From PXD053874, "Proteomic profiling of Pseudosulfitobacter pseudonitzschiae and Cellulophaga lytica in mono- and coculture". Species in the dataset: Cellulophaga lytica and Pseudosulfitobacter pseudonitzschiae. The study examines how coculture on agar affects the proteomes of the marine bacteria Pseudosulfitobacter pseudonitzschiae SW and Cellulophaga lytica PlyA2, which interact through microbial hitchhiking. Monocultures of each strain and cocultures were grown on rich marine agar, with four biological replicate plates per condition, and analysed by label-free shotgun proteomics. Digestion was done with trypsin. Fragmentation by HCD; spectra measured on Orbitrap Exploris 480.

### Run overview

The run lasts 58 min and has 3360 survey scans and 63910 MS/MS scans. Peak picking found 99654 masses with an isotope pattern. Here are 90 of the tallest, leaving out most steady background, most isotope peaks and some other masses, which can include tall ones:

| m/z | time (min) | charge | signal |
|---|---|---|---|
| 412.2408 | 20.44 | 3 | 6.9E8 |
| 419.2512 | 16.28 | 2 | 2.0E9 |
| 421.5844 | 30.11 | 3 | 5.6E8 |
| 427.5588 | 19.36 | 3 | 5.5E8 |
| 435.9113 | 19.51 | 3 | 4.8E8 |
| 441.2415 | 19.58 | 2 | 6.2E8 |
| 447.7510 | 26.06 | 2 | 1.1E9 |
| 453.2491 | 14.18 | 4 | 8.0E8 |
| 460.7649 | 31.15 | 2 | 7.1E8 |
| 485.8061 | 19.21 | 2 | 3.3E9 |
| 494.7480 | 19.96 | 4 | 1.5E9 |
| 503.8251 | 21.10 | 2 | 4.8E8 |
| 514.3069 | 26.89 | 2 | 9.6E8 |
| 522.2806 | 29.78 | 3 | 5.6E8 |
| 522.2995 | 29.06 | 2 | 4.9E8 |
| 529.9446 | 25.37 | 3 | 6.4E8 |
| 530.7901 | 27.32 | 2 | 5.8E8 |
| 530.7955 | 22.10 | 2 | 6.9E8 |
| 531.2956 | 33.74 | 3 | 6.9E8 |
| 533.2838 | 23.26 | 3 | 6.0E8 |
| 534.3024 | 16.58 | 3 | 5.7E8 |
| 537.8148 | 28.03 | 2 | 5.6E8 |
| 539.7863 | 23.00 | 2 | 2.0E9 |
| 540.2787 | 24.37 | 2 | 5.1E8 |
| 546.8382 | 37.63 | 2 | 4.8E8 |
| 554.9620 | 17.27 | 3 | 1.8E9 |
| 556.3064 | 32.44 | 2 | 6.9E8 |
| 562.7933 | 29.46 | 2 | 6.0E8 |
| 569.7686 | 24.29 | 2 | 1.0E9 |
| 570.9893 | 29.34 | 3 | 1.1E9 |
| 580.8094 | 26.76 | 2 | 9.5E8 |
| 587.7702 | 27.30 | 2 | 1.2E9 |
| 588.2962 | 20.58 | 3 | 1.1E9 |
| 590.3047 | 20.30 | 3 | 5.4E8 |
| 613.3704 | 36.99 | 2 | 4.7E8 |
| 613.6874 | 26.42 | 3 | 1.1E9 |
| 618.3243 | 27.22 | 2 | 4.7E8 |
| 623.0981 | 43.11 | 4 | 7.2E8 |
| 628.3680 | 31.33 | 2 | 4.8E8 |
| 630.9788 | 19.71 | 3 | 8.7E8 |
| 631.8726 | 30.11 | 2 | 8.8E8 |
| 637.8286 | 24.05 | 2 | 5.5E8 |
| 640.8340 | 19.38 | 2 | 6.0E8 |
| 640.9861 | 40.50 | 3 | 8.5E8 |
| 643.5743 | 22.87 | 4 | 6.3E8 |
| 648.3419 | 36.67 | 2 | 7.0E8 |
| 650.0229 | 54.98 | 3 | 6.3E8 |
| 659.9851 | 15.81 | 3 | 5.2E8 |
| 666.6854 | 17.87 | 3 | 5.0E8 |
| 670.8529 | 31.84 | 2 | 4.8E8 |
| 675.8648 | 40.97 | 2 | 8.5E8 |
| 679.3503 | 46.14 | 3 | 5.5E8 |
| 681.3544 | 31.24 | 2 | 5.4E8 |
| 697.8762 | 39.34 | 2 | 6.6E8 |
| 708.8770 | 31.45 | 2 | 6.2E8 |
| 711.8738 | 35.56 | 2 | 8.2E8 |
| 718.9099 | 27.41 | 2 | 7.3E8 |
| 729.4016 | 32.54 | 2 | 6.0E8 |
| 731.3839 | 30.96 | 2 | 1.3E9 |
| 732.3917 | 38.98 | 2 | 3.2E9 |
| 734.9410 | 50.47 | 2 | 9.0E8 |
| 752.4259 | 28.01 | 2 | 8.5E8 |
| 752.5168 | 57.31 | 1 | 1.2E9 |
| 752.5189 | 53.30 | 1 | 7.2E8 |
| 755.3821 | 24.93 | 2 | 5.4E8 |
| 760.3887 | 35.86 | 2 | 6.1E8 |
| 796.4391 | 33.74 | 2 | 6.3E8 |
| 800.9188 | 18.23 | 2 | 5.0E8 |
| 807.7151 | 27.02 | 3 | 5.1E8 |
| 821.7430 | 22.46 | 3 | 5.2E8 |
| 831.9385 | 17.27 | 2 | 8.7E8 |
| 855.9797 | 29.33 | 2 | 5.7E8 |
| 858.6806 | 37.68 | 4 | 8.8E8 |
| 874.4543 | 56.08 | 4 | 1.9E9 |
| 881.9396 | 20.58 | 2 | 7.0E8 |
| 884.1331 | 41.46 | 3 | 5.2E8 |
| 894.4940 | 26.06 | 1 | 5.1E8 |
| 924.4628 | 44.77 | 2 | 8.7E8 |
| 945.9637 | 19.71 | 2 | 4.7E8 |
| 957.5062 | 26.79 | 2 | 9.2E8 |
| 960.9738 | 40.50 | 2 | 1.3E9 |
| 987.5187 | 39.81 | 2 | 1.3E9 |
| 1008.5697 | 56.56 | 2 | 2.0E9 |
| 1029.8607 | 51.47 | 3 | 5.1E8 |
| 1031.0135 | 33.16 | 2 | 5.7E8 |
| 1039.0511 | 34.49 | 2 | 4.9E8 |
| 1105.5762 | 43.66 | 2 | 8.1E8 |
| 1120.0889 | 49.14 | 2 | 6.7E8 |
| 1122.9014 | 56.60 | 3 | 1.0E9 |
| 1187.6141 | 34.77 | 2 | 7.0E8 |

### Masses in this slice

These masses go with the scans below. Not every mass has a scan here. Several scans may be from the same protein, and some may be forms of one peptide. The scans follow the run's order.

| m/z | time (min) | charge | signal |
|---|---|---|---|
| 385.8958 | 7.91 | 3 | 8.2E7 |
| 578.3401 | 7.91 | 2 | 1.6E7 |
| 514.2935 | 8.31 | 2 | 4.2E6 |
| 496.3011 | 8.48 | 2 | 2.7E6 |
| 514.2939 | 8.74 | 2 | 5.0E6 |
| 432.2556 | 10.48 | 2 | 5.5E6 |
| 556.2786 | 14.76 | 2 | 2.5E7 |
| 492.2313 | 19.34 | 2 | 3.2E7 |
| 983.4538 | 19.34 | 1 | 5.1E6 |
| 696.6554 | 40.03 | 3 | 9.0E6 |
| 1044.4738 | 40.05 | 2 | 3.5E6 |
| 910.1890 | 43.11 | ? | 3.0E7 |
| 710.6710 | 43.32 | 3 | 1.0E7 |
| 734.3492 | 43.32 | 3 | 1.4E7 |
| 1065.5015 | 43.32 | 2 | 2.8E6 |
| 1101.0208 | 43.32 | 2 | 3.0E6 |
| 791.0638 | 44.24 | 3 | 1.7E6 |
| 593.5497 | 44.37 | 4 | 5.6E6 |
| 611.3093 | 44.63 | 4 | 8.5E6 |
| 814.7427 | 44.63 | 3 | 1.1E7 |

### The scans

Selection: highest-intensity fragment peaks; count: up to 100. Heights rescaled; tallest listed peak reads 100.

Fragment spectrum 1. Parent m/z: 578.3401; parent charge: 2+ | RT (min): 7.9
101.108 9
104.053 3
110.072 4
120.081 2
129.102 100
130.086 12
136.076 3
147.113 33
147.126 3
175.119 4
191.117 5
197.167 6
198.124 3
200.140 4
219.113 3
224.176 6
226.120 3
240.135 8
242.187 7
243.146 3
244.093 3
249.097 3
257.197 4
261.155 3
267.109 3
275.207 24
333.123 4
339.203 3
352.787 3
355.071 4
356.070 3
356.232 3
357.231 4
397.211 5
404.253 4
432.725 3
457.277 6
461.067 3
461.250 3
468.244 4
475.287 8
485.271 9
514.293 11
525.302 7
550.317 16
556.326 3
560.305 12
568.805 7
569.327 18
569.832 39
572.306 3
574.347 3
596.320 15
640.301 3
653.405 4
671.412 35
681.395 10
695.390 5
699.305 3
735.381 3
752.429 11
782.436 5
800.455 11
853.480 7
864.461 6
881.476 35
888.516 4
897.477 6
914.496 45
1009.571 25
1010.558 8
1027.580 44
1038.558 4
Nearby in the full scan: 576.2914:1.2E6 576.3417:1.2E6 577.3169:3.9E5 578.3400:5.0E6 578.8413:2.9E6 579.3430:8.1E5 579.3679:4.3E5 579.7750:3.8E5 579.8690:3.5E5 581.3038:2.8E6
Annotation: 147.113 (y1); 275.207 (y2); 404.253 (y3); 475.287 (y4); 574.347 (y5); 671.412 (y6); 800.455 (y7); 914.496 (y8); 1027.580 (y9); 514.293 (y9 2+); 242.187 (b2); 356.232 (b3); 485.271 (b4); 681.395 (b6); 752.429 (b7); 881.476 (b8); 1009.571 (b9); 129.102 (y1-H2O); 130.086 (y1-NH3); 257.197 (y2-H2O); 457.277 (y4-H2O); 653.405 (y6-H2O); 782.436 (y7-H2O); 897.477 (y8-NH3); 1010.558 (y9-NH3); 224.176 (b2-H2O); 339.203 (b3-NH3); 468.244 (b4-NH3); 864.461 (b8-NH3); 432.725 (b8-NH3 2+); 101.108 (a1); 853.480 (a8); 569.327 (parent-H2O 2+); 569.832 (parent-NH3 2+); 244.093 (internal NE); 397.211 (internal EPVA); 525.302 (internal PVAEK)
Candidate: KLNEPVAEKK, 0.99

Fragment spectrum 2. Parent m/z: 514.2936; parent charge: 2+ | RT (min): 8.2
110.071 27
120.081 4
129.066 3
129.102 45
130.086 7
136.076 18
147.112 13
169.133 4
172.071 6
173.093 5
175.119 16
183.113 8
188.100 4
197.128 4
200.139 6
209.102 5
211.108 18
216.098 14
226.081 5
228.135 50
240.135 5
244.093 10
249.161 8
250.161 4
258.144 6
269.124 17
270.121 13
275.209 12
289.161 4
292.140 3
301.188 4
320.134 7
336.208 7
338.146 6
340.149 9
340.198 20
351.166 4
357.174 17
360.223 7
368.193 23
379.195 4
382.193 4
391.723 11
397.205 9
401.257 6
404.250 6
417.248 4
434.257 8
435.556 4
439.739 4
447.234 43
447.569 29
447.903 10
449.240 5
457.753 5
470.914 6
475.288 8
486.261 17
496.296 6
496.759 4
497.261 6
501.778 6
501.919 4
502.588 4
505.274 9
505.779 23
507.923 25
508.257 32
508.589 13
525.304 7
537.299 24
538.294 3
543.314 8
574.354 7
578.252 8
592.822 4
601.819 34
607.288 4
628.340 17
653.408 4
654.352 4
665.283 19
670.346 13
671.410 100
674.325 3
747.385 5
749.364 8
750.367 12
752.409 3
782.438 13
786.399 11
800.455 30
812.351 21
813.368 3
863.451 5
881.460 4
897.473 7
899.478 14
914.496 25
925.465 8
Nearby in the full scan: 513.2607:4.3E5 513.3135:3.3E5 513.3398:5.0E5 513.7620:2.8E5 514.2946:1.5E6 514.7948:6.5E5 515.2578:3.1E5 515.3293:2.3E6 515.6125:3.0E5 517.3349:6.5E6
Against scan 1, this peptide measures about 128.09 Da lighter. The peaks in common include that scan's y1, y2, y3, y4, y5, y6, y7 and y8. Moved by the same mass: scan 1's b3 to 228.135 (b2 here), b4 to 357.174 (b3 here).
Annotation: 147.112 (y1); 275.209 (y2); 404.250 (y3); 475.288 (y4); 574.354 (y5); 671.410 (y6); 336.208 (y6 2+); 800.455 (y7); 914.496 (y8); 457.753 (y8 2+); 228.135 (b2); 357.174 (b3); 129.102 (y1-H2O); 130.086 (y1-NH3); 782.438 (y7-H2O); 391.723 (y7-H2O 2+); 897.473 (y8-NH3); 449.240 (y8-NH3 2+); 211.108 (b2-NH3); 340.149 (b3-NH3); 863.451 (b8-H2O); 200.139 (a2); 505.779 (parent-NH3 2+); 397.205 (internal EPVA); 525.304 (internal PVAEK)
Candidate: LNEPVAEKK, 0.99

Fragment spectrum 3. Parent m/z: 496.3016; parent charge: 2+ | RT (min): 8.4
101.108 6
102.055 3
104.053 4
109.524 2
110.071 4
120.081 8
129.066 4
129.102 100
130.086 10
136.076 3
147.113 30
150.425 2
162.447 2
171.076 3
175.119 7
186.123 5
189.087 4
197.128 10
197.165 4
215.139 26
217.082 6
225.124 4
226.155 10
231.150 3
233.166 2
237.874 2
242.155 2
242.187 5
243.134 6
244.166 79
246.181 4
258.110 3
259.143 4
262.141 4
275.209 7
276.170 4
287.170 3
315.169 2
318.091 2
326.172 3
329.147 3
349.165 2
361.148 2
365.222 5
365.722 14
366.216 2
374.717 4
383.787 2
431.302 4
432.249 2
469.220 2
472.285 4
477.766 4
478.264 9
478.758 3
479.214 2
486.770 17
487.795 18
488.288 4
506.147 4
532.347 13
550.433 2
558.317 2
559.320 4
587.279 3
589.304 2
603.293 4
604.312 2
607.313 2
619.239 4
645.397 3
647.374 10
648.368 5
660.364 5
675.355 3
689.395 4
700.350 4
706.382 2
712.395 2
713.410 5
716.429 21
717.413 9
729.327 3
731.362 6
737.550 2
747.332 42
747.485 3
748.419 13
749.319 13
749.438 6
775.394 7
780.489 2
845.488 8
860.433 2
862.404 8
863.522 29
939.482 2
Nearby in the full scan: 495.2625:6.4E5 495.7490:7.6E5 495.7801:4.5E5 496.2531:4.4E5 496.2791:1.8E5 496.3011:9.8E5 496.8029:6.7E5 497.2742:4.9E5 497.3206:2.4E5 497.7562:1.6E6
Annotation: 147.113 (y1); 275.209 (y2); 645.397 (y5); 716.429 (y6); 432.249 (y7 2+); 276.170 (b2); 604.312 (b5); 845.488 (b7); 129.102 (y1-H2O); 130.086 (y1-NH3); 259.143 (b2-NH3); 587.279 (b5-NH3); 101.108 (a1); 487.795 (parent-NH3 2+); 102.055 (imm E); 120.081 (imm F)
Candidate: KFAEQLKK, 0.99

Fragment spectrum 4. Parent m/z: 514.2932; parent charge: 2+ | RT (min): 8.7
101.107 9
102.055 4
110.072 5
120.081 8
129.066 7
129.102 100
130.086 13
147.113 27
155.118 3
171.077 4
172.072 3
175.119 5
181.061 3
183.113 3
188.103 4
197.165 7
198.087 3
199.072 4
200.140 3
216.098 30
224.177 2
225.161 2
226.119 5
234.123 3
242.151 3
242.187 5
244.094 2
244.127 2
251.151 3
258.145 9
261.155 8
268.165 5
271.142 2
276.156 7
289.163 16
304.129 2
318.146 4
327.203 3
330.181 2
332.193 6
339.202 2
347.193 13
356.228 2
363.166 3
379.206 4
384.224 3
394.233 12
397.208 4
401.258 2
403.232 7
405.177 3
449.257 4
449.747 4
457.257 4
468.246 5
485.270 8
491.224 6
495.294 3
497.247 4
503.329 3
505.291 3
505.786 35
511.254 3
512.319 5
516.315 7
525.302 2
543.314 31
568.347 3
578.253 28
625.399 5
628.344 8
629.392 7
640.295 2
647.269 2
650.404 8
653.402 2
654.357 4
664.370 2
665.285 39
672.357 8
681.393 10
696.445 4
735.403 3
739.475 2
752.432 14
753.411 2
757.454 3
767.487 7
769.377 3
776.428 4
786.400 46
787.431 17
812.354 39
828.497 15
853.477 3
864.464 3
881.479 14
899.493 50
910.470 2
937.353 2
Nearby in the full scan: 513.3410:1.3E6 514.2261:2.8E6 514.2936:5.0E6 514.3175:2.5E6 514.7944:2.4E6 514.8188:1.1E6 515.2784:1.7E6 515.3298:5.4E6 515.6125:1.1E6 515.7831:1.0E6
Relative to scan 1, this peptide measures about 128.09 Da lighter. The peaks in common include scan 1's b2, b3, b4, b6, b7, b8 and y1. Shifted by that mass: that scan's y3 to 276.156 (y2 here), y4 to 347.193 (y3 here), y6 to 543.314 (y5 here), y7 to 672.357 (y6 here), y8 to 786.400 (y7 here).
Annotation: 147.113 (y1); 276.156 (y2); 347.193 (y3); 543.314 (y5); 672.357 (y6); 786.400 (y7); 899.493 (y8); 242.187 (b2); 356.228 (b3); 485.270 (b4); 681.393 (b6); 752.432 (b7); 881.479 (b8); 129.102 (y1-H2O); 130.086 (y1-NH3); 258.145 (y2-H2O); 525.302 (y5-H2O); 769.377 (y7-NH3); 224.177 (b2-H2O); 225.161 (b2-NH3); 339.202 (b3-NH3); 468.246 (b4-NH3); 664.370 (b6-NH3); 332.193 (b6-H2O 2+); 735.403 (b7-NH3); 101.107 (a1); 653.402 (a6); 853.477 (a8); 505.291 (parent-H2O 2+); 268.165 (internal PVA); 397.208 (internal EPVA); 102.055 (imm E)
Candidate: KLNEPVAEK, 0.99
Likely also present: TNFSSSDNR, 2+, precursor 514.23. Ions: 175.119 (y1); 216.098 (b2); 289.163 (y2); 363.166 (b3); 491.224 (y4); 578.253 (y5); 665.285 (y6); 812.354 (y7)

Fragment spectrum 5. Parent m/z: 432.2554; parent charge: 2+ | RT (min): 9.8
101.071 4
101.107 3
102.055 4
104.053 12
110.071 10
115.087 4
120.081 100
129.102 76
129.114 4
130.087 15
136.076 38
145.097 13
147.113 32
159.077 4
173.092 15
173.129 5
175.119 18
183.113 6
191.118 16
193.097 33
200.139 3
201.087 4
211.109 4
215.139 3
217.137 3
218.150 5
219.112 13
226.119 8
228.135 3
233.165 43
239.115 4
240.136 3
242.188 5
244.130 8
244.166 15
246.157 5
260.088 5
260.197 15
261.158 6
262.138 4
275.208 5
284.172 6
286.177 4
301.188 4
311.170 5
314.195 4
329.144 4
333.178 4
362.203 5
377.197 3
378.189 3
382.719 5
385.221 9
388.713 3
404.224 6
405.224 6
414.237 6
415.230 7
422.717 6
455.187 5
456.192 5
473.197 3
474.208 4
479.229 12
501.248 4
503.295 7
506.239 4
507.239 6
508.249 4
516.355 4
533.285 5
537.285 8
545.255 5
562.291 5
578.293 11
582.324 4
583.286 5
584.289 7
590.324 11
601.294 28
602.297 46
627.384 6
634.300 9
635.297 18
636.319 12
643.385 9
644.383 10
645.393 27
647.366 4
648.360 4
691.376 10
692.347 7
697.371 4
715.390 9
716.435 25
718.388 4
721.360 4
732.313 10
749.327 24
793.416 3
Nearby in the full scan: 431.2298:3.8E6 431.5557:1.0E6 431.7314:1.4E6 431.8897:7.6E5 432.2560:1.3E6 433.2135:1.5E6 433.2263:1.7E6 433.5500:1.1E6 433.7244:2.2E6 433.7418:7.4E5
Compared with scan 3, this peptide measures about 128.09 Da lighter. Recurring here: that scan's y1, y2, y5 and y6.
Annotation: 147.113 (y1); 275.208 (y2); 516.355 (y4); 645.393 (y5); 716.435 (y6); 219.112 (b2); 129.102 (y1-H2O); 130.087 (y1-NH3); 627.384 (y5-H2O); 314.195 (y5-H2O 2+); 191.118 (a2); 329.144 (internal AEQ); 101.071 (imm Q); 101.107 (imm K); 102.055 (imm E); 120.081 (imm F)
Candidate: FAEQLKK, 0.98

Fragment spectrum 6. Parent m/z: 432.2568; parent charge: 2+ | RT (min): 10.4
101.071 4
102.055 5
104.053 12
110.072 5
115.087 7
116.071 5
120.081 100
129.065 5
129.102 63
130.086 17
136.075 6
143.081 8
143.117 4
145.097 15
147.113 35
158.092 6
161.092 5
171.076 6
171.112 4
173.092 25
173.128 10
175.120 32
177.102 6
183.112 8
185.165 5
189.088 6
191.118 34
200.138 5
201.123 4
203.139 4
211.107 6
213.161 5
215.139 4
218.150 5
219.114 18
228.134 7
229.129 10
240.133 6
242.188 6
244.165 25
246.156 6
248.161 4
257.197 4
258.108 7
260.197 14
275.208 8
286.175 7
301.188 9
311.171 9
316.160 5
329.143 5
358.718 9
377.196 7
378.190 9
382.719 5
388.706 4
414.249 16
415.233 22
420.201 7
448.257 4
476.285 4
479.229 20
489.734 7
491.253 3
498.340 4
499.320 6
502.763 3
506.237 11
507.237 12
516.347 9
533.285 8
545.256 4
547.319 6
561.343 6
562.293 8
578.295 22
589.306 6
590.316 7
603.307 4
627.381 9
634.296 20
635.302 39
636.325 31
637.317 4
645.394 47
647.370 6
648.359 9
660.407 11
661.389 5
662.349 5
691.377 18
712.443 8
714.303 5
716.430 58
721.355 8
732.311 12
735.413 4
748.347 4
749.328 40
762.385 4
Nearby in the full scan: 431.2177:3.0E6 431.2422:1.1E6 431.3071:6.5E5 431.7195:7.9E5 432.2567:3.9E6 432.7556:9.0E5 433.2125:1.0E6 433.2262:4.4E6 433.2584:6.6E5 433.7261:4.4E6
Same precursor as scan 5. The peaks in common include scan 5's b2, y1, y2, y4, y5 and y6.
Annotation: 147.113 (y1); 275.208 (y2); 516.347 (y4); 645.394 (y5); 716.430 (y6); 358.718 (y6 2+); 219.114 (b2); 129.102 (y1-H2O); 130.086 (y1-NH3); 257.197 (y2-H2O); 498.340 (y4-H2O); 499.320 (y4-NH3); 627.381 (y5-H2O); 191.118 (a2); 329.143 (internal AEQ); 101.071 (imm Q); 102.055 (imm E); 120.081 (imm F)
Candidate: FAEQLKK, 0.90

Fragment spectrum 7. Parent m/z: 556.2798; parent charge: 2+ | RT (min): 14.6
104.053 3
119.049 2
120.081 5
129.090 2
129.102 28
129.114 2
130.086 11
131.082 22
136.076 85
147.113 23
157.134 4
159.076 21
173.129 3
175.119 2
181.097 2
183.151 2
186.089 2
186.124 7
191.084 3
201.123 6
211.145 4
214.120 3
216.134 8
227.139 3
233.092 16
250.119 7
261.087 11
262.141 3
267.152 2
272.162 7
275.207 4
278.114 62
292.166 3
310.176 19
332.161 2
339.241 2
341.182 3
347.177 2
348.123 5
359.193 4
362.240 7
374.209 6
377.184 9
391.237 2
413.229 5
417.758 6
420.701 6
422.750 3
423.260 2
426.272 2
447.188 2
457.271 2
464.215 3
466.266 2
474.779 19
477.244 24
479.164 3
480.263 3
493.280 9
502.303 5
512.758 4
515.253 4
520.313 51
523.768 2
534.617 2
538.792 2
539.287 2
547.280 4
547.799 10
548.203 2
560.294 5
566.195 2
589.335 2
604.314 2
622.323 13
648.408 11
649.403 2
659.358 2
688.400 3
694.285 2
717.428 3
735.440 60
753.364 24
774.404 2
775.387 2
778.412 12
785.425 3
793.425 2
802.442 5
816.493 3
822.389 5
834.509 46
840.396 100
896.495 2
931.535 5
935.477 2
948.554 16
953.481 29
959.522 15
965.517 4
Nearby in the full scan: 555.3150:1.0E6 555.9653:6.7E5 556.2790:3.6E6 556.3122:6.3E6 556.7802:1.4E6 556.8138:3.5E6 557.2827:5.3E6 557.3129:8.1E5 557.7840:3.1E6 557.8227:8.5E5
Annotation: 147.113 (y1); 275.207 (y2); 362.240 (y3); 493.280 (y4); 622.323 (y5); 753.364 (y6); 377.184 (y6 2+); 840.396 (y7); 420.701 (y7 2+); 953.481 (y8); 477.244 (y8 2+); 512.758 (y9 2+); 159.076 (b2); 272.162 (b3); 359.193 (b4); 129.102 (y1-H2O); 130.086 (y1-NH3); 604.314 (y5-H2O); 822.389 (y7-H2O); 935.477 (y8-H2O); 341.182 (b4-H2O); 131.082 (a2); 347.177 (internal MSK); 348.123 (internal SME); 479.164 (internal SMEM); 104.053 (imm M)
Candidate: SAISMEMSKK, 0.99
Likely also present: YNVSKPIYK, 2+, precursor 556.31. Ions: 278.114 (b2); 310.176 (y2); 423.260 (y3); 464.215 (b4); 520.313 (y4); 648.408 (y5); 735.440 (y6); 802.442 (b7); 834.509 (y7); 948.554 (y8)

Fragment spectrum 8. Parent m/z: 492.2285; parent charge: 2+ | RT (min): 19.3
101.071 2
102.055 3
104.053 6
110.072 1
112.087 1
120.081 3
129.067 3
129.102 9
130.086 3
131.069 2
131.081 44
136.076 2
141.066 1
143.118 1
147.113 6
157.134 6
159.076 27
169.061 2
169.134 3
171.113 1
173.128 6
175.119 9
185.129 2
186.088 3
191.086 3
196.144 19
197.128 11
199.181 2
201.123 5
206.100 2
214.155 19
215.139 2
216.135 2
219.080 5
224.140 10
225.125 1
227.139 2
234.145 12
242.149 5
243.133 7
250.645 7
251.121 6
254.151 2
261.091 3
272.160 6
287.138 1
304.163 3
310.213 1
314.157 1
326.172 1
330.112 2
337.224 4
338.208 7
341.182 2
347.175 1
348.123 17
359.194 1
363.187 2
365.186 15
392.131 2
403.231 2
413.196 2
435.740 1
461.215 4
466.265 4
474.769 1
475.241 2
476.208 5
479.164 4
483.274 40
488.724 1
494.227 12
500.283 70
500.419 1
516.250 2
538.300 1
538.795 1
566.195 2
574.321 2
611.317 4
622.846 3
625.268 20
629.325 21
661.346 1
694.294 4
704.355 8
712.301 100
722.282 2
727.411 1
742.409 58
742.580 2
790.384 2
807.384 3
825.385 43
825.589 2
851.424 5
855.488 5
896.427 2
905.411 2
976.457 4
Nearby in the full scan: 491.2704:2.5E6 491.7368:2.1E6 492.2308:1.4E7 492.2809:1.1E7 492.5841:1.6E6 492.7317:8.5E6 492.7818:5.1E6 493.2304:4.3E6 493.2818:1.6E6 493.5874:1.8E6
Against scan 7, this peptide measures about 128.10 Da lighter. Recurring here: that scan's b2, b3, b4 and y1. Shifted by that mass: scan 7's y4 to 365.186 (y3 here), y5 to 494.227 (y4 here), y6 to 625.268 (y5 here), y7 to 712.301 (y6 here), y8 to 825.385 (y7 here).
Annotation: 147.113 (y1); 234.145 (y2); 365.186 (y3); 494.227 (y4); 625.268 (y5); 712.301 (y6); 825.385 (y7); 413.196 (y7 2+); 896.427 (y8); 159.076 (b2); 272.160 (b3); 359.194 (b4); 129.102 (y1-H2O); 130.086 (y1-NH3); 216.135 (y2-H2O); 347.175 (y3-H2O); 694.294 (y6-H2O); 141.066 (b2-H2O); 254.151 (b3-H2O); 341.182 (b4-H2O); 131.081 (a2); 157.134 (internal AI-CO); 173.128 (internal IS-CO); 185.129 (internal AI); 191.086 (internal SM-CO); 201.123 (internal IS); 219.080 (internal SM); 261.091 (internal ME); 330.112 (internal SME-H2O); 348.123 (internal SME); 392.131 (internal MEM); 479.164 (internal SMEM); 102.055 (imm E); 104.053 (imm M)
Candidate: SAISMEMSK, 0.90
Likely also present: QILEPVER, 2+, precursor 492.28. Ions: 175.119 (y1); 242.149 (b2); 304.163 (y2); 403.231 (y3); 500.283 (y4); 629.325 (y5); 742.409 (y6); 855.488 (y7)

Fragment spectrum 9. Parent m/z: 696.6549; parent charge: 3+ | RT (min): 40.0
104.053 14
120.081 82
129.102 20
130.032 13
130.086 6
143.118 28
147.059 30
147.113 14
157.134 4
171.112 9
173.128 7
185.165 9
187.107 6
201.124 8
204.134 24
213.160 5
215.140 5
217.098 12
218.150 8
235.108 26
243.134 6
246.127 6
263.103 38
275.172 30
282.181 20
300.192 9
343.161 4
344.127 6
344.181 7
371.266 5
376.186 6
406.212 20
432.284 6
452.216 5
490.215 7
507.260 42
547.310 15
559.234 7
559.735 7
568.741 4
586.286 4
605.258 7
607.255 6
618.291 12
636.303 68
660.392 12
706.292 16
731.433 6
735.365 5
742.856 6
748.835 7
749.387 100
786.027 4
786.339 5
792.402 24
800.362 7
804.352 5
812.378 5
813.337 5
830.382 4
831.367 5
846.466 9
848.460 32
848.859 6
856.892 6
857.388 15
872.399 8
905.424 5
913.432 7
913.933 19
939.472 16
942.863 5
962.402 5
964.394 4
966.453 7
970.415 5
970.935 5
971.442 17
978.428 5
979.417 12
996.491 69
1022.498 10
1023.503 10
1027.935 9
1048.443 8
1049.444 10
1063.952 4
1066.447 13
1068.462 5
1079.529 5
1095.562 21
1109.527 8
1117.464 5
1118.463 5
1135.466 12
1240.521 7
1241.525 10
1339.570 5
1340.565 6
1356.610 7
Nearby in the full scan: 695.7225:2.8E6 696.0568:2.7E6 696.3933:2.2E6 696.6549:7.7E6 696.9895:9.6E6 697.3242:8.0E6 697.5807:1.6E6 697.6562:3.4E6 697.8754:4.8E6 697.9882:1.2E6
Annotation: 147.113 (y1); 204.134 (y2); 275.172 (y3); 406.212 (y4); 507.260 (y5); 636.303 (y6); 749.387 (y7); 848.460 (y8); 1022.498 (y9); 1109.527 (y10); 856.892 (y15 2+); 913.432 (y16 2+); 970.935 (y17 2+); 263.103 (b2); 376.186 (b3); 605.258 (b5); 979.417 (b8); 490.215 (b8 2+); 1066.447 (b9); 1339.570 (b11); 129.102 (y1-H2O); 130.086 (y1-NH3); 187.107 (y2-NH3); 618.291 (y6-H2O); 830.382 (b7-H2O); 831.367 (b7-NH3); 962.402 (b8-NH3); 1048.443 (b9-H2O); 1049.444 (b9-NH3); 235.108 (a2); 185.165 (internal VI-CO); 213.160 (internal VI); 215.140 (internal IE-CO); 243.134 (internal IE); 343.161 (internal DLN); 344.181 (internal IET); 104.053 (imm M); 120.081 (imm F); 1023.503 (y9 iso1); 1340.565 (b11 iso1)
Candidate: FDLNDKDMSC[+71.0371]VIETMAGK, 0.90

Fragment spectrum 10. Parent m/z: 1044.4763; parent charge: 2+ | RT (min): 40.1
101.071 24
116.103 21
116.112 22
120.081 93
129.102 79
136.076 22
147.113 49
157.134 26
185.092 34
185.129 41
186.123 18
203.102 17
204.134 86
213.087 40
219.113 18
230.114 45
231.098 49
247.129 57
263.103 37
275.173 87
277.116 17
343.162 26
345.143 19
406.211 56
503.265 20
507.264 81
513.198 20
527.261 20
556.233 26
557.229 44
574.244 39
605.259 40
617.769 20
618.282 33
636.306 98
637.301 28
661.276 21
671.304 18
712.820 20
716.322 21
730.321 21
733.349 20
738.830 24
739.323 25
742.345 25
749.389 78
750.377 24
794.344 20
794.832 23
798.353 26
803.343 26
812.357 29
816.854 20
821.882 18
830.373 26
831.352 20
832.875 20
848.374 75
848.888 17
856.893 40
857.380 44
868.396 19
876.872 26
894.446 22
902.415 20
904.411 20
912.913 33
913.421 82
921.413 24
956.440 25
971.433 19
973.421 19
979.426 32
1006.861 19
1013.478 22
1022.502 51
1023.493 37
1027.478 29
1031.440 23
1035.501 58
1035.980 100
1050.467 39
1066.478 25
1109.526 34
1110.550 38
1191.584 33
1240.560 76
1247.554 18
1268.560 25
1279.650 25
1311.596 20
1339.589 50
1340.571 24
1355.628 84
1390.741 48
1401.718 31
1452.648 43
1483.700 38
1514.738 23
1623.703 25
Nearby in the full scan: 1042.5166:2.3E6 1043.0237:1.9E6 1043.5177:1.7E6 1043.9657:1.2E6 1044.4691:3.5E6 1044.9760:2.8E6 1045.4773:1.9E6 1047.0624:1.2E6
Same neutral mass as scan 9, in a different charge state and at about the same time. The peaks in common include that scan's y4, y5, y6, y7, y9, y10, y15 2+ and y16 2+.
Annotation: 147.113 (y1); 204.134 (y2); 275.173 (y3); 406.211 (y4); 507.264 (y5); 636.306 (y6); 749.389 (y7); 1022.502 (y9); 1109.526 (y10); 1240.560 (y11); 1483.700 (y13); 742.345 (y13 2+); 856.893 (y15 2+); 913.421 (y16 2+); 263.103 (b2); 605.259 (b5); 733.349 (b6); 848.374 (b7); 979.426 (b8); 1339.589 (b11); 1452.648 (b12); 971.433 (b17 2+); 129.102 (y1-H2O); 186.123 (y2-H2O); 618.282 (y6-H2O); 904.411 (y16-H2O 2+); 716.322 (b6-NH3); 830.373 (b7-H2O); 831.352 (b7-NH3); 661.276 (b11-H2O 2+); 832.875 (b14-H2O 2+); 1035.980 (parent-NH3 2+); 203.102 (internal ET-CO); 213.087 (internal ET-H2O); 231.098 (internal ET); 343.162 (internal DLN); 120.081 (imm F)
Candidate: FDLNDKDMSC[+71.0371]VIETMAGK, 0.90

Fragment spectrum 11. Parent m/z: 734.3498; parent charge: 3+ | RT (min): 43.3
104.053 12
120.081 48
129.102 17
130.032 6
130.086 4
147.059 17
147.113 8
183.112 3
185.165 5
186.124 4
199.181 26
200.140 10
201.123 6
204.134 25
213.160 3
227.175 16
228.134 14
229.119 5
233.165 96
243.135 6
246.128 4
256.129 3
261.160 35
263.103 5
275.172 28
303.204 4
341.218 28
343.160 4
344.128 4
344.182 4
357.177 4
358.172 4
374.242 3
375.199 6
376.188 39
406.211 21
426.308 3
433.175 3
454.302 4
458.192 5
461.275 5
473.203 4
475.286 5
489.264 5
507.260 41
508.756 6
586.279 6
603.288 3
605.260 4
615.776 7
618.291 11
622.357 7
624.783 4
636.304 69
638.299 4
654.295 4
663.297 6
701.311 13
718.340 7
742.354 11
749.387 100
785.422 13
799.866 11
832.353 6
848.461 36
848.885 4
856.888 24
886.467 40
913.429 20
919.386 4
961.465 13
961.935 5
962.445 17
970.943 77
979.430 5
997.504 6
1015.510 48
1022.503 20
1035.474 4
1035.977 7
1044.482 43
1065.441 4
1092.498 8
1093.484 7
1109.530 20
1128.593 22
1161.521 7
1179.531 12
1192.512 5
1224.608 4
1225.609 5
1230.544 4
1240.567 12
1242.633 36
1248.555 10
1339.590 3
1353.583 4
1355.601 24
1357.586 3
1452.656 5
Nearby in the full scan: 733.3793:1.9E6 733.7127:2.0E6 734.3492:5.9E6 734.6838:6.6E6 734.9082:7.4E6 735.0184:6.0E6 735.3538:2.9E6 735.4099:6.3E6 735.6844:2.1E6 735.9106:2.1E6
Against scan 9, the neutral mass is about 113.08 Da heavier. Shared peaks include scan 9's y6, y7, y8, y9, y10, y15 2+, y16 2+ and y17 2+. Shifted by that mass: scan 9's b2 to 376.188 (b3 here), b5 to 718.340 (b6 here), b8 to 1092.498 (b9 here), b9 to 1179.531 (b10 here), b11 to 1452.656 (b12 here).
Annotation: 147.113 (y1); 204.134 (y2); 275.172 (y3); 406.211 (y4); 507.260 (y5); 636.304 (y6); 749.387 (y7); 375.199 (y7 2+); 848.461 (y8); 1022.503 (y9); 1109.530 (y10); 1240.567 (y11); 1355.601 (y12); 742.354 (y13 2+); 799.866 (y14 2+); 856.888 (y15 2+); 913.429 (y16 2+); 970.943 (y17 2+); 1044.482 (y18 2+); 261.160 (b2); 376.188 (b3); 718.340 (b6); 961.465 (b8); 1092.498 (b9); 1179.531 (b10); 1353.583 (b11); 1452.656 (b12); 129.102 (y1-H2O); 130.086 (y1-NH3); 186.124 (y2-H2O); 618.291 (y6-H2O); 961.935 (y17-H2O 2+); 1035.474 (y18-H2O 2+); 358.172 (b3-H2O); 701.311 (b6-NH3); 1161.521 (b10-H2O); 233.165 (a2); 185.165 (internal VI-CO); 200.140 (internal LN-CO); 201.123 (internal DL-CO); 213.160 (internal VI); 228.134 (internal LN); 229.119 (internal DL); 243.135 (internal IE); 263.103 (internal FD); 343.160 (internal DLN); 344.182 (internal IET); 433.175 (internal ETMA); 458.192 (internal DLND); 473.203 (internal NDKD); 104.053 (imm M); 120.081 (imm F); 1035.977 (y18-H2O 2+ iso1)
Candidate: IFDLNDKDMSC[+71.0371]VIETMAGK, 0.90

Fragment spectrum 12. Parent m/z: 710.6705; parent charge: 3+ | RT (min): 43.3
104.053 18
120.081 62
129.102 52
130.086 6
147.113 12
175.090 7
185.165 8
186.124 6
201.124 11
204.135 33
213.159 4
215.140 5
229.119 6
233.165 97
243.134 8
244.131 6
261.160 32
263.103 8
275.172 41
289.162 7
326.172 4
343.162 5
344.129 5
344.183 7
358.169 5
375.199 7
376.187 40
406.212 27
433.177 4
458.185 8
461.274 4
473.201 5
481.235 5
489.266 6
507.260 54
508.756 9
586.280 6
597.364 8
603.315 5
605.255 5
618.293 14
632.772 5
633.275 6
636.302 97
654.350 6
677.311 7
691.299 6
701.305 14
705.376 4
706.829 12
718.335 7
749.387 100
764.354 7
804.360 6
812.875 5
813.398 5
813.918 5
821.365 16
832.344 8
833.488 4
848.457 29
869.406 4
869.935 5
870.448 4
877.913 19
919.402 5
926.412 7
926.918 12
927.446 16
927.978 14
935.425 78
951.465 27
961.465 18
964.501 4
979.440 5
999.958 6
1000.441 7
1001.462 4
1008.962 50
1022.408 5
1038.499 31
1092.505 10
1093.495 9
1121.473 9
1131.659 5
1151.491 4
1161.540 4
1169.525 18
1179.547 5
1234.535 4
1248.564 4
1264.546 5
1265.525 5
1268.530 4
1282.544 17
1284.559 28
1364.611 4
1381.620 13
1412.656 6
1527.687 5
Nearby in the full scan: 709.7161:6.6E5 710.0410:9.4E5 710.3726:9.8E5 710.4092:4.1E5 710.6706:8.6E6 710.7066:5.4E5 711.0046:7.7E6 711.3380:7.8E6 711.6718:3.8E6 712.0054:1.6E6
Compared with scan 11, this peptide measures about 71.04 Da lighter. Recurring here: scan 11's y2, y3, y4, y5, y6, y7, y7 2+ and y8. Moved by the same mass: scan 11's b11 to 1282.544, b12 to 1381.620, y9 to 951.465, y10 to 1038.499, y11 to 1169.525.
Annotation: 147.113 (y1); 204.135 (y2); 275.172 (y3); 406.212 (y4); 507.260 (y5); 636.302 (y6); 749.387 (y7); 375.199 (y7 2+); 848.457 (y8); 951.465 (y9); 1038.499 (y10); 1169.525 (y11); 1284.559 (y12); 1412.656 (y13); 706.829 (y13 2+); 1527.687 (y14); 764.354 (y14 2+); 821.365 (y15 2+); 877.913 (y16 2+); 935.425 (y17 2+); 1008.962 (y18 2+); 261.160 (b2); 376.187 (b3); 489.266 (b4); 603.315 (b5); 718.335 (b6); 961.465 (b8); 481.235 (b8 2+); 1092.505 (b9); 1179.547 (b10); 1282.544 (b11); 1381.620 (b12); 129.102 (y1-H2O); 130.086 (y1-NH3); 186.124 (y2-H2O); 618.293 (y6-H2O); 869.406 (y16-NH3 2+); 926.412 (y17-H2O 2+); 926.918 (y17-NH3 2+); 999.958 (y18-H2O 2+); 1000.441 (y18-NH3 2+); 1264.546 (b11-H2O); 1265.525 (b11-NH3); 632.772 (b11-H2O 2+); 233.165 (a2); 461.274 (a4); 185.165 (internal VI-CO); 201.124 (internal DL-CO); 213.159 (internal VI); 215.140 (internal IE-CO); 229.119 (internal DL); 243.134 (internal IE); 244.131 (internal DK); 263.103 (internal FD); 326.172 (internal IET-H2O); 343.162 (internal DLN); 344.183 (internal IET); 433.177 (internal ETMA); 458.185 (internal DLND); 473.201 (internal NDKD); 104.053 (imm M); 120.081 (imm F); 633.275 (b11-H2O 2+ iso1)
Candidate: IFDLNDKDMSCVIETMAGK, 0.90

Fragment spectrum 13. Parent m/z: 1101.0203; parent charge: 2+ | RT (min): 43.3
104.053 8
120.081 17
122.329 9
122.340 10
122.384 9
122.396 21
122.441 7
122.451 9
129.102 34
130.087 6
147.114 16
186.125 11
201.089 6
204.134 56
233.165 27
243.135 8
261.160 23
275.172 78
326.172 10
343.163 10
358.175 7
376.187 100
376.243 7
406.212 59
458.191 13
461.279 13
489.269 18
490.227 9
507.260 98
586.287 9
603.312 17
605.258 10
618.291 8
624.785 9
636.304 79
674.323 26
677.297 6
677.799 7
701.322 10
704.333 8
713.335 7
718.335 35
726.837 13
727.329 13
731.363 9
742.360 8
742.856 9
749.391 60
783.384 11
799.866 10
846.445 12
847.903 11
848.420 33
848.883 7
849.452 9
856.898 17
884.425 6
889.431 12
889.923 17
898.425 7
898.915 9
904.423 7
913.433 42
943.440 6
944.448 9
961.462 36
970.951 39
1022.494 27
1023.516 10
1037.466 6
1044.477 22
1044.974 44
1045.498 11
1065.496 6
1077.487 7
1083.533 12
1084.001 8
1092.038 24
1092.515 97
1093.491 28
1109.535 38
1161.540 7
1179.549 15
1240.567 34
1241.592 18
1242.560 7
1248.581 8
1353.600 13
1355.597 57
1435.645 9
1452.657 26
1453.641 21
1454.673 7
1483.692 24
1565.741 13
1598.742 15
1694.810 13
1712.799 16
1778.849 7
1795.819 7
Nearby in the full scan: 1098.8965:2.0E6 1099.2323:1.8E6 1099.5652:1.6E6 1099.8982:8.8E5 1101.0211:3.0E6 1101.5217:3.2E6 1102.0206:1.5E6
Same neutral mass as scan 11, at another charge and at about the same time. The peaks in common include scan 11's y11, y12, y13 2+, y14 2+, y15 2+, y16 2+, y17 2+ and y18 2+.
Annotation: 147.114 (y1); 204.134 (y2); 275.172 (y3); 406.212 (y4); 507.260 (y5); 636.304 (y6); 749.391 (y7); 1022.494 (y9); 1109.535 (y10); 1240.567 (y11); 1355.597 (y12); 1483.692 (y13); 742.360 (y13 2+); 1598.742 (y14); 799.866 (y14 2+); 1712.799 (y15); 856.898 (y15 2+); 913.433 (y16 2+); 970.951 (y17 2+); 1044.477 (y18 2+); 261.160 (b2); 376.187 (b3); 489.269 (b4); 603.312 (b5); 718.335 (b6); 846.445 (b7); 961.462 (b8); 1092.515 (b9); 1179.549 (b10); 1353.600 (b11); 677.297 (b11 2+); 1452.657 (b12); 726.837 (b12 2+); 1565.741 (b13); 783.384 (b13 2+); 1694.810 (b14); 847.903 (b14 2+); 1795.819 (b15); 898.425 (b15 2+); 129.102 (y1-H2O); 130.087 (y1-NH3); 186.125 (y2-H2O); 490.227 (y5-NH3); 618.291 (y6-H2O); 731.363 (y7-H2O); 904.423 (y16-H2O 2+); 358.175 (b3-H2O); 586.287 (b5-NH3); 701.322 (b6-NH3); 943.440 (b8-H2O); 944.448 (b8-NH3); 1161.540 (b10-H2O); 1435.645 (b12-NH3); 233.165 (a2); 461.279 (a4); 243.135 (internal IE); 343.163 (internal DLN); 458.191 (internal DLND); 104.053 (imm M); 120.081 (imm F); 677.799 (b11 2+ iso1); 742.856 (y13 2+ iso1); 1044.974 (y18 2+ iso1)
Candidate: IFDLNDKDMSC[+71.0371]VIETMAGK, 0.90

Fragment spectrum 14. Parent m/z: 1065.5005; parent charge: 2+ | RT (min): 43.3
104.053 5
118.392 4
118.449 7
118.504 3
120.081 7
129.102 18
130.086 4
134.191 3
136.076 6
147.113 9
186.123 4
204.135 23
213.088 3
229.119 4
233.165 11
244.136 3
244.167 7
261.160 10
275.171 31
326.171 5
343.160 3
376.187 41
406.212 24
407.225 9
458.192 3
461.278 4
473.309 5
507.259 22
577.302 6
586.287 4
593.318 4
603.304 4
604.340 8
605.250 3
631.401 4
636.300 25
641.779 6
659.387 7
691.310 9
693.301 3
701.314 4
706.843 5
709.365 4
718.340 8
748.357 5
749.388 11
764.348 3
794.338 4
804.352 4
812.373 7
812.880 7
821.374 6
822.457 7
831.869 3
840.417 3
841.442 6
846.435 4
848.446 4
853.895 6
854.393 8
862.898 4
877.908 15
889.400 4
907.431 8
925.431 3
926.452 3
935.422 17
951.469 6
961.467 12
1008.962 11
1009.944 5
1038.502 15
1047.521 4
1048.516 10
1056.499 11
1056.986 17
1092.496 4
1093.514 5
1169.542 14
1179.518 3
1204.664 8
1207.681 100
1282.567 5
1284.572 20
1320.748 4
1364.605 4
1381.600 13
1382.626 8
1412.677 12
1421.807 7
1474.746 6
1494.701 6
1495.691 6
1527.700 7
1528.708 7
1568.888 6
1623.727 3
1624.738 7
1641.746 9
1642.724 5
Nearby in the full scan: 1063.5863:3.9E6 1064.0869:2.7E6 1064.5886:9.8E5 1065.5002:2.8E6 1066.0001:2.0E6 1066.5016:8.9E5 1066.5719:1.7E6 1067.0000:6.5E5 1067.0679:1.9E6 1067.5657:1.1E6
Same neutral mass as scan 12, at another charge and at about the same time. Recurring here: that scan's y13, y13 2+, y14, y14 2+, y15 2+, y16 2+, y17 2+ and y18 2+.
Annotation: 147.113 (y1); 204.135 (y2); 275.171 (y3); 406.212 (y4); 507.259 (y5); 636.300 (y6); 749.388 (y7); 848.446 (y8); 951.469 (y9); 1038.502 (y10); 1169.542 (y11); 1284.572 (y12); 1412.677 (y13); 706.843 (y13 2+); 1527.700 (y14); 764.348 (y14 2+); 1641.746 (y15); 821.374 (y15 2+); 877.908 (y16 2+); 935.422 (y17 2+); 1008.962 (y18 2+); 261.160 (b2); 376.187 (b3); 603.304 (b5); 718.340 (b6); 846.435 (b7); 961.467 (b8); 1092.496 (b9); 1179.518 (b10); 1282.567 (b11); 641.779 (b11 2+); 1381.600 (b12); 691.310 (b12 2+); 1494.701 (b13); 1623.727 (b14); 812.373 (b14 2+); 862.898 (b15 2+); 129.102 (y1-H2O); 130.086 (y1-NH3); 186.123 (y2-H2O); 586.287 (b5-NH3); 701.314 (b6-NH3); 1364.605 (b12-NH3); 853.895 (b15-H2O 2+); 854.393 (b15-NH3 2+); 233.165 (a2); 1056.499 (parent-H2O 2+); 1056.986 (parent-NH3 2+); 229.119 (internal DL); 343.160 (internal DLN); 458.192 (internal DLND); 104.053 (imm M); 120.081 (imm F); 812.880 (b14 2+ iso1); 1528.708 (y14 iso1)
Candidate: IFDLNDKDMSCVIETMAGK, 0.90

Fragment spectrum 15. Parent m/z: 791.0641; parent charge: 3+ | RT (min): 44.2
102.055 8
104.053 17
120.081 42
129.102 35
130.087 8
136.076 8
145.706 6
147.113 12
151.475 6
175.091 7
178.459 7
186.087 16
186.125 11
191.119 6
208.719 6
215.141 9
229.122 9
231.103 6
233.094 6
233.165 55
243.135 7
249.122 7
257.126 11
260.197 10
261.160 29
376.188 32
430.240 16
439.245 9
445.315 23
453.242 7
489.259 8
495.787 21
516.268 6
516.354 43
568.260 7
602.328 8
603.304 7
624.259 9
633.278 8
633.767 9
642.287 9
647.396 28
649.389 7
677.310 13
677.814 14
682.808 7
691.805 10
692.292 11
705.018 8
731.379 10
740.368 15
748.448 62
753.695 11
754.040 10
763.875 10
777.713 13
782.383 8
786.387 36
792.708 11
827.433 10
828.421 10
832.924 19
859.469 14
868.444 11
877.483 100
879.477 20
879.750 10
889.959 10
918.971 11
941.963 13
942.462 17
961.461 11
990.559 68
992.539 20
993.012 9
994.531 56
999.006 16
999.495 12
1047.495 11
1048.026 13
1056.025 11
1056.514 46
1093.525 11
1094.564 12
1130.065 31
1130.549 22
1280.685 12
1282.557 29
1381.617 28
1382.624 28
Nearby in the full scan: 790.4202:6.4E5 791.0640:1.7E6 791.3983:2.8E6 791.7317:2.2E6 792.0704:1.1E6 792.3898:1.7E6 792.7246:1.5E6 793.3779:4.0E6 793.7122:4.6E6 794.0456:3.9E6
Compared with scan 12, this peptide measures about 241.18 Da heavier. Recurring here: that scan's b2, b3, b5, b8, b11, b12 and y1. Moved by the same mass: that scan's y2 to 445.315 (y4 here), y3 to 516.354 (y5 here), y4 to 647.396 (y6 here), y5 to 748.448 (y7 here), y6 to 877.483 (y8 here).
Annotation: 147.113 (y1); 260.197 (y2); 445.315 (y4); 516.354 (y5); 647.396 (y6); 748.448 (y7); 877.483 (y8); 439.245 (y8 2+); 990.559 (y9); 495.787 (y9 2+); 827.433 (y15 2+); 941.963 (y17 2+); 1056.025 (y19 2+); 261.160 (b2); 376.188 (b3); 603.304 (b5); 961.461 (b8); 1282.557 (b11); 1381.617 (b12); 1056.514 (b19 2+); 129.102 (y1-H2O); 130.087 (y1-NH3); 859.469 (y8-H2O); 430.240 (y8-H2O 2+); 828.421 (b7-H2O); 682.808 (b12-NH3 2+); 1047.495 (b19-H2O 2+); 233.165 (a2); 186.125 (internal GK); 215.141 (internal IE-CO); 243.135 (internal IE); 102.055 (imm E); 104.053 (imm M); 120.081 (imm F); 942.462 (y17 2+ iso1); 1382.624 (b12 iso1)
Candidate: IFDLNDKDMSCVIETMAGKIK, 0.90

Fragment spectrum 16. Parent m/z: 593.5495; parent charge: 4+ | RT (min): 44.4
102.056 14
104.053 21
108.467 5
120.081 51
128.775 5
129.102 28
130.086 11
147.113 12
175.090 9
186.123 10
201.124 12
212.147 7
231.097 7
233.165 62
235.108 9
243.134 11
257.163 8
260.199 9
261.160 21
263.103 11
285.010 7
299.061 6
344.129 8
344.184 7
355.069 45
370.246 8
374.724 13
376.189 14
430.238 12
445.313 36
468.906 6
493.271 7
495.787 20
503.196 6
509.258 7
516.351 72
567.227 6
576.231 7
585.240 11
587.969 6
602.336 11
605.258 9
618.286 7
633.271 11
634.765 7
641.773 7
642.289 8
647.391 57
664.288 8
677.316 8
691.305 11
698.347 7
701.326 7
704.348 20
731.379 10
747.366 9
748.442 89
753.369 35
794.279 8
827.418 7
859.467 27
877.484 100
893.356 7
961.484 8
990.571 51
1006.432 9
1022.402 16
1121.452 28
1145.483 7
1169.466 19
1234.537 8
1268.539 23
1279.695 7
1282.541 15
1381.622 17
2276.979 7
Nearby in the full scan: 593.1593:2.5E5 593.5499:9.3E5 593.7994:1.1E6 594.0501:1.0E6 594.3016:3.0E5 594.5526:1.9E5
Same neutral mass as scan 15, in a different charge state and at about the same time. Shared peaks include scan 15's y4, y5, y6, y7, y8, y9, y9 2+ and y15 2+.
Annotation: 147.113 (y1); 260.199 (y2); 445.313 (y4); 516.351 (y5); 647.391 (y6); 748.442 (y7); 374.724 (y7 2+); 877.484 (y8); 990.571 (y9); 495.787 (y9 2+); 1279.695 (y12); 509.258 (y14 3+); 827.418 (y15 2+); 704.348 (y19 3+); 753.369 (y20 3+); 261.160 (b2); 376.189 (b3); 1282.541 (b11); 641.773 (b11 2+); 1381.622 (b12); 691.305 (b12 2+); 129.102 (y1-H2O); 130.086 (y1-NH3); 859.467 (y8-H2O); 430.238 (y8-H2O 2+); 701.326 (b6-NH3); 633.271 (b11-NH3 2+); 233.165 (a2); 186.123 (internal GK); 231.097 (internal ET); 235.108 (internal FD-CO); 243.134 (internal IE); 257.163 (internal AGK); 263.103 (internal FD); 344.184 (internal IET); 370.246 (internal AGKI); 102.056 (imm E); 104.053 (imm M); 120.081 (imm F)
Candidate: IFDLNDKDMSCVIETMAGKIK, 0.90

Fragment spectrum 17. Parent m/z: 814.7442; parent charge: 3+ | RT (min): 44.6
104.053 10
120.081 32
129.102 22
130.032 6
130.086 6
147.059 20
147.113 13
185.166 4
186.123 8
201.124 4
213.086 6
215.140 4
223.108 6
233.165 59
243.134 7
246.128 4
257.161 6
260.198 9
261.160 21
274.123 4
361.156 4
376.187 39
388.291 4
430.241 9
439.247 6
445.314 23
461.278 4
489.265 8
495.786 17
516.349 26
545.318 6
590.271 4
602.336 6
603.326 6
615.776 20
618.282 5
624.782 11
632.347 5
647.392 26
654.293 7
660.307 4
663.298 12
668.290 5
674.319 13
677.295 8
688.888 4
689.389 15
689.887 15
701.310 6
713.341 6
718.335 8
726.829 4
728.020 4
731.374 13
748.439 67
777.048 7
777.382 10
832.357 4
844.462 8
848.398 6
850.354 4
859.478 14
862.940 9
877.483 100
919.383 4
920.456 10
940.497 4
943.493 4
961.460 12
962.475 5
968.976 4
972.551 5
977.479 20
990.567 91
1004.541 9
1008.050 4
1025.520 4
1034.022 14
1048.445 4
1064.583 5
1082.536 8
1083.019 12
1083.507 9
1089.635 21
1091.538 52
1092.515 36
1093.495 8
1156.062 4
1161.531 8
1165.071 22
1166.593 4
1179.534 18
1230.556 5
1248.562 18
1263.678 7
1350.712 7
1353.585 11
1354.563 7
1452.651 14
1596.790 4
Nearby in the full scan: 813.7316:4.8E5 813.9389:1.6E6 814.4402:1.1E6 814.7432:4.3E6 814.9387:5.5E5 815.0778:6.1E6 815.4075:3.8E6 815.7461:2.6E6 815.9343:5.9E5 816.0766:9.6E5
Compared with scan 15, this peptide measures about 71.04 Da heavier. Shared peaks include scan 15's y4, y5, y6, y7, y8, y8 2+, y9 and y9 2+. Shifted by that mass, divided by the ion's charge: scan 15's b11 to 1353.585, b12 to 1452.651, y15 2+ to 862.940, y17 2+ to 977.479, y19 2+ to 1091.538.
Annotation: 147.113 (y1); 260.198 (y2); 388.291 (y3); 445.314 (y4); 516.349 (y5); 647.392 (y6); 748.439 (y7); 877.483 (y8); 439.247 (y8 2+); 990.567 (y9); 495.786 (y9 2+); 1089.635 (y10); 545.318 (y10 2+); 1263.678 (y11); 632.347 (y11 2+); 1350.712 (y12); 1596.790 (y14); 862.940 (y15 2+); 920.456 (y16 2+); 977.479 (y17 2+); 1034.022 (y18 2+); 1091.538 (y19 2+); 728.020 (y19 3+); 1165.071 (y20 2+); 777.048 (y20 3+); 261.160 (b2); 376.187 (b3); 489.265 (b4); 718.335 (b6); 961.460 (b8); 1092.515 (b9); 1179.534 (b10); 590.271 (b10 2+); 1353.585 (b11); 677.295 (b11 2+); 1452.651 (b12); 726.829 (b12 2+); 129.102 (y1-H2O); 130.086 (y1-NH3); 859.478 (y8-H2O); 430.241 (y8-H2O 2+); 972.551 (y9-H2O); 1082.536 (y19-H2O 2+); 1156.062 (y20-H2O 2+); 701.310 (b6-NH3); 1161.531 (b10-H2O); 668.290 (b11-H2O 2+); 1083.019 (b19-H2O 2+); 1083.507 (b19-NH3 2+); 233.165 (a2); 461.278 (a4); 186.123 (internal GK); 215.140 (internal IE-CO); 243.134 (internal IE); 246.128 (internal C[+71.0371]V-CO); 257.161 (internal AGK); 274.123 (internal C[+71.0371]V); 361.156 (internal SC[+71.0371]V); 104.053 (imm M); 120.081 (imm F); 777.382 (y20 3+ iso1)
Candidate: IFDLNDKDMSC[+71.0371]VIETMAGKIK, 0.90

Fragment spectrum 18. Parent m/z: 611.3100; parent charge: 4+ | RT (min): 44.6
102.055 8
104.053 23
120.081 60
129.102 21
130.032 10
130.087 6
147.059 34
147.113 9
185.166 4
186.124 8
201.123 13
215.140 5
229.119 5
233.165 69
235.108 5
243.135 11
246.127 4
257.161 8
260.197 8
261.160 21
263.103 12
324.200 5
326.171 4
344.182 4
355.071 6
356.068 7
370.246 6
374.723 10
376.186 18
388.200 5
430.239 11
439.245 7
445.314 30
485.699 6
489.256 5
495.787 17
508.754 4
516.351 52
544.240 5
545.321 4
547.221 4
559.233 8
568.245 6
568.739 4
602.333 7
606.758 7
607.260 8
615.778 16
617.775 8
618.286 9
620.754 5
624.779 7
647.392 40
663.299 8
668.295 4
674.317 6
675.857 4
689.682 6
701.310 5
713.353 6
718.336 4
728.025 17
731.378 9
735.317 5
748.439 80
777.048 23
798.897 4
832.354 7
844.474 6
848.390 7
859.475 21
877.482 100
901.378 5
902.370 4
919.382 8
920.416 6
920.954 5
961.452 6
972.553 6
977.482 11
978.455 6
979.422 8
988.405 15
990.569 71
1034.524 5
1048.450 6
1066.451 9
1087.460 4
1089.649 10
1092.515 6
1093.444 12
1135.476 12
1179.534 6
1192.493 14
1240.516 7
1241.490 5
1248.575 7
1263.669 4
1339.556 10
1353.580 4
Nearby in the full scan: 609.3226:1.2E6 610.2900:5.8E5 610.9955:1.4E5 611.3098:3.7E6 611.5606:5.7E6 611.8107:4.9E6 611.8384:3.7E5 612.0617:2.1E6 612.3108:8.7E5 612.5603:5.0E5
Same neutral mass as scan 17, at another charge and at about the same time. The peaks in common include scan 17's y8 2+, y9, y9 2+, y10 2+, y11, y17 2+, y19 3+ and y20 3+.
Annotation: 147.113 (y1); 260.197 (y2); 445.314 (y4); 516.351 (y5); 647.392 (y6); 324.200 (y6 2+); 748.439 (y7); 374.723 (y7 2+); 877.482 (y8); 439.245 (y8 2+); 990.569 (y9); 495.787 (y9 2+); 545.321 (y10 2+); 1263.669 (y11); 675.857 (y12 2+); 798.897 (y14 2+); 977.482 (y17 2+); 689.682 (y18 3+); 728.025 (y19 3+); 777.048 (y20 3+); 261.160 (b2); 376.186 (b3); 718.336 (b6); 1092.515 (b9); 1179.534 (b10); 1353.580 (b11); 129.102 (y1-H2O); 130.087 (y1-NH3); 859.475 (y8-H2O); 430.239 (y8-H2O 2+); 972.553 (y9-H2O); 701.310 (b6-NH3); 668.295 (b11-H2O 2+); 233.165 (a2); 186.124 (internal GK); 201.123 (internal DL-CO); 215.140 (internal IE-CO); 229.119 (internal DL); 235.108 (internal FD-CO); 243.135 (internal IE); 257.161 (internal AGK); 263.103 (internal FD); 326.171 (internal IET-H2O); 344.182 (internal IET); 370.246 (internal AGKI); 388.200 (internal MAGK); 102.055 (imm E); 104.053 (imm M); 120.081 (imm F)
Candidate: IFDLNDKDMSC[+71.0371]VIETMAGKIK, 0.90

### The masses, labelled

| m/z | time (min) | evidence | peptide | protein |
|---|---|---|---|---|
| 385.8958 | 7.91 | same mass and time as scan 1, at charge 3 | KLNEPVAEKK | Sec translocon accessory complex subunit YajC (F0RG02) |
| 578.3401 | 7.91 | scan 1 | KLNEPVAEKK | Sec translocon accessory complex subunit YajC (F0RG02) |
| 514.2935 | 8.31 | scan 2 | LNEPVAEKK | Sec translocon accessory complex subunit YajC (F0RG02) |
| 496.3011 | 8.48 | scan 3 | KFAEQLKK | Sec translocon accessory complex subunit YajC (F0RG02) |
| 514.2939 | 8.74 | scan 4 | KLNEPVAEK | Sec translocon accessory complex subunit YajC (F0RG02) |
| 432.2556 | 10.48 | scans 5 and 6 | FAEQLKK | Sec translocon accessory complex subunit YajC (F0RG02) |
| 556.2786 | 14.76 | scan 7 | SAISMEMSKK | Sec translocon accessory complex subunit YajC (F0RG02) |
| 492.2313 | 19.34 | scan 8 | SAISMEMSK | Sec translocon accessory complex subunit YajC (F0RG02) |
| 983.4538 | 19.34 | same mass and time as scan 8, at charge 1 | SAISMEMSK | Sec translocon accessory complex subunit YajC (F0RG02) |
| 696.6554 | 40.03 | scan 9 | FDLNDKDMSC[+71.0371]VIETMAGK | Sec translocon accessory complex subunit YajC (F0RG02) |
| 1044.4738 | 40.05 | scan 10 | FDLNDKDMSC[+71.0371]VIETMAGK | Sec translocon accessory complex subunit YajC (F0RG02) |
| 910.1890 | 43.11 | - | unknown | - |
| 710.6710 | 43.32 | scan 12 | IFDLNDKDMSCVIETMAGK | Sec translocon accessory complex subunit YajC (F0RG02) |
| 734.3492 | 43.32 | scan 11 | IFDLNDKDMSC[+71.0371]VIETMAGK | Sec translocon accessory complex subunit YajC (F0RG02) |
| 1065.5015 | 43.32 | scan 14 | IFDLNDKDMSCVIETMAGK | Sec translocon accessory complex subunit YajC (F0RG02) |
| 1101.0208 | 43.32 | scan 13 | IFDLNDKDMSC[+71.0371]VIETMAGK | Sec translocon accessory complex subunit YajC (F0RG02) |
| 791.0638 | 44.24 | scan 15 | IFDLNDKDMSCVIETMAGKIK | Sec translocon accessory complex subunit YajC (F0RG02) |
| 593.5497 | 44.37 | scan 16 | IFDLNDKDMSCVIETMAGKIK | Sec translocon accessory complex subunit YajC (F0RG02) |
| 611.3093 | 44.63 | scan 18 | IFDLNDKDMSC[+71.0371]VIETMAGKIK | Sec translocon accessory complex subunit YajC (F0RG02) |
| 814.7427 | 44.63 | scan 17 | IFDLNDKDMSC[+71.0371]VIETMAGKIK | Sec translocon accessory complex subunit YajC (F0RG02) |

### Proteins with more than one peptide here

- Scans 1, 2, 3, 4, 5, 6, 7, 8, 9, 10, 11, 12, 13, 14, 15, 16, 17 and 18: 10 peptides of Sec translocon accessory complex subunit YajC (Celly_0127, F0RG02). These scans cover residues 37-44, 58-78 and 82-100 of its 100 residues.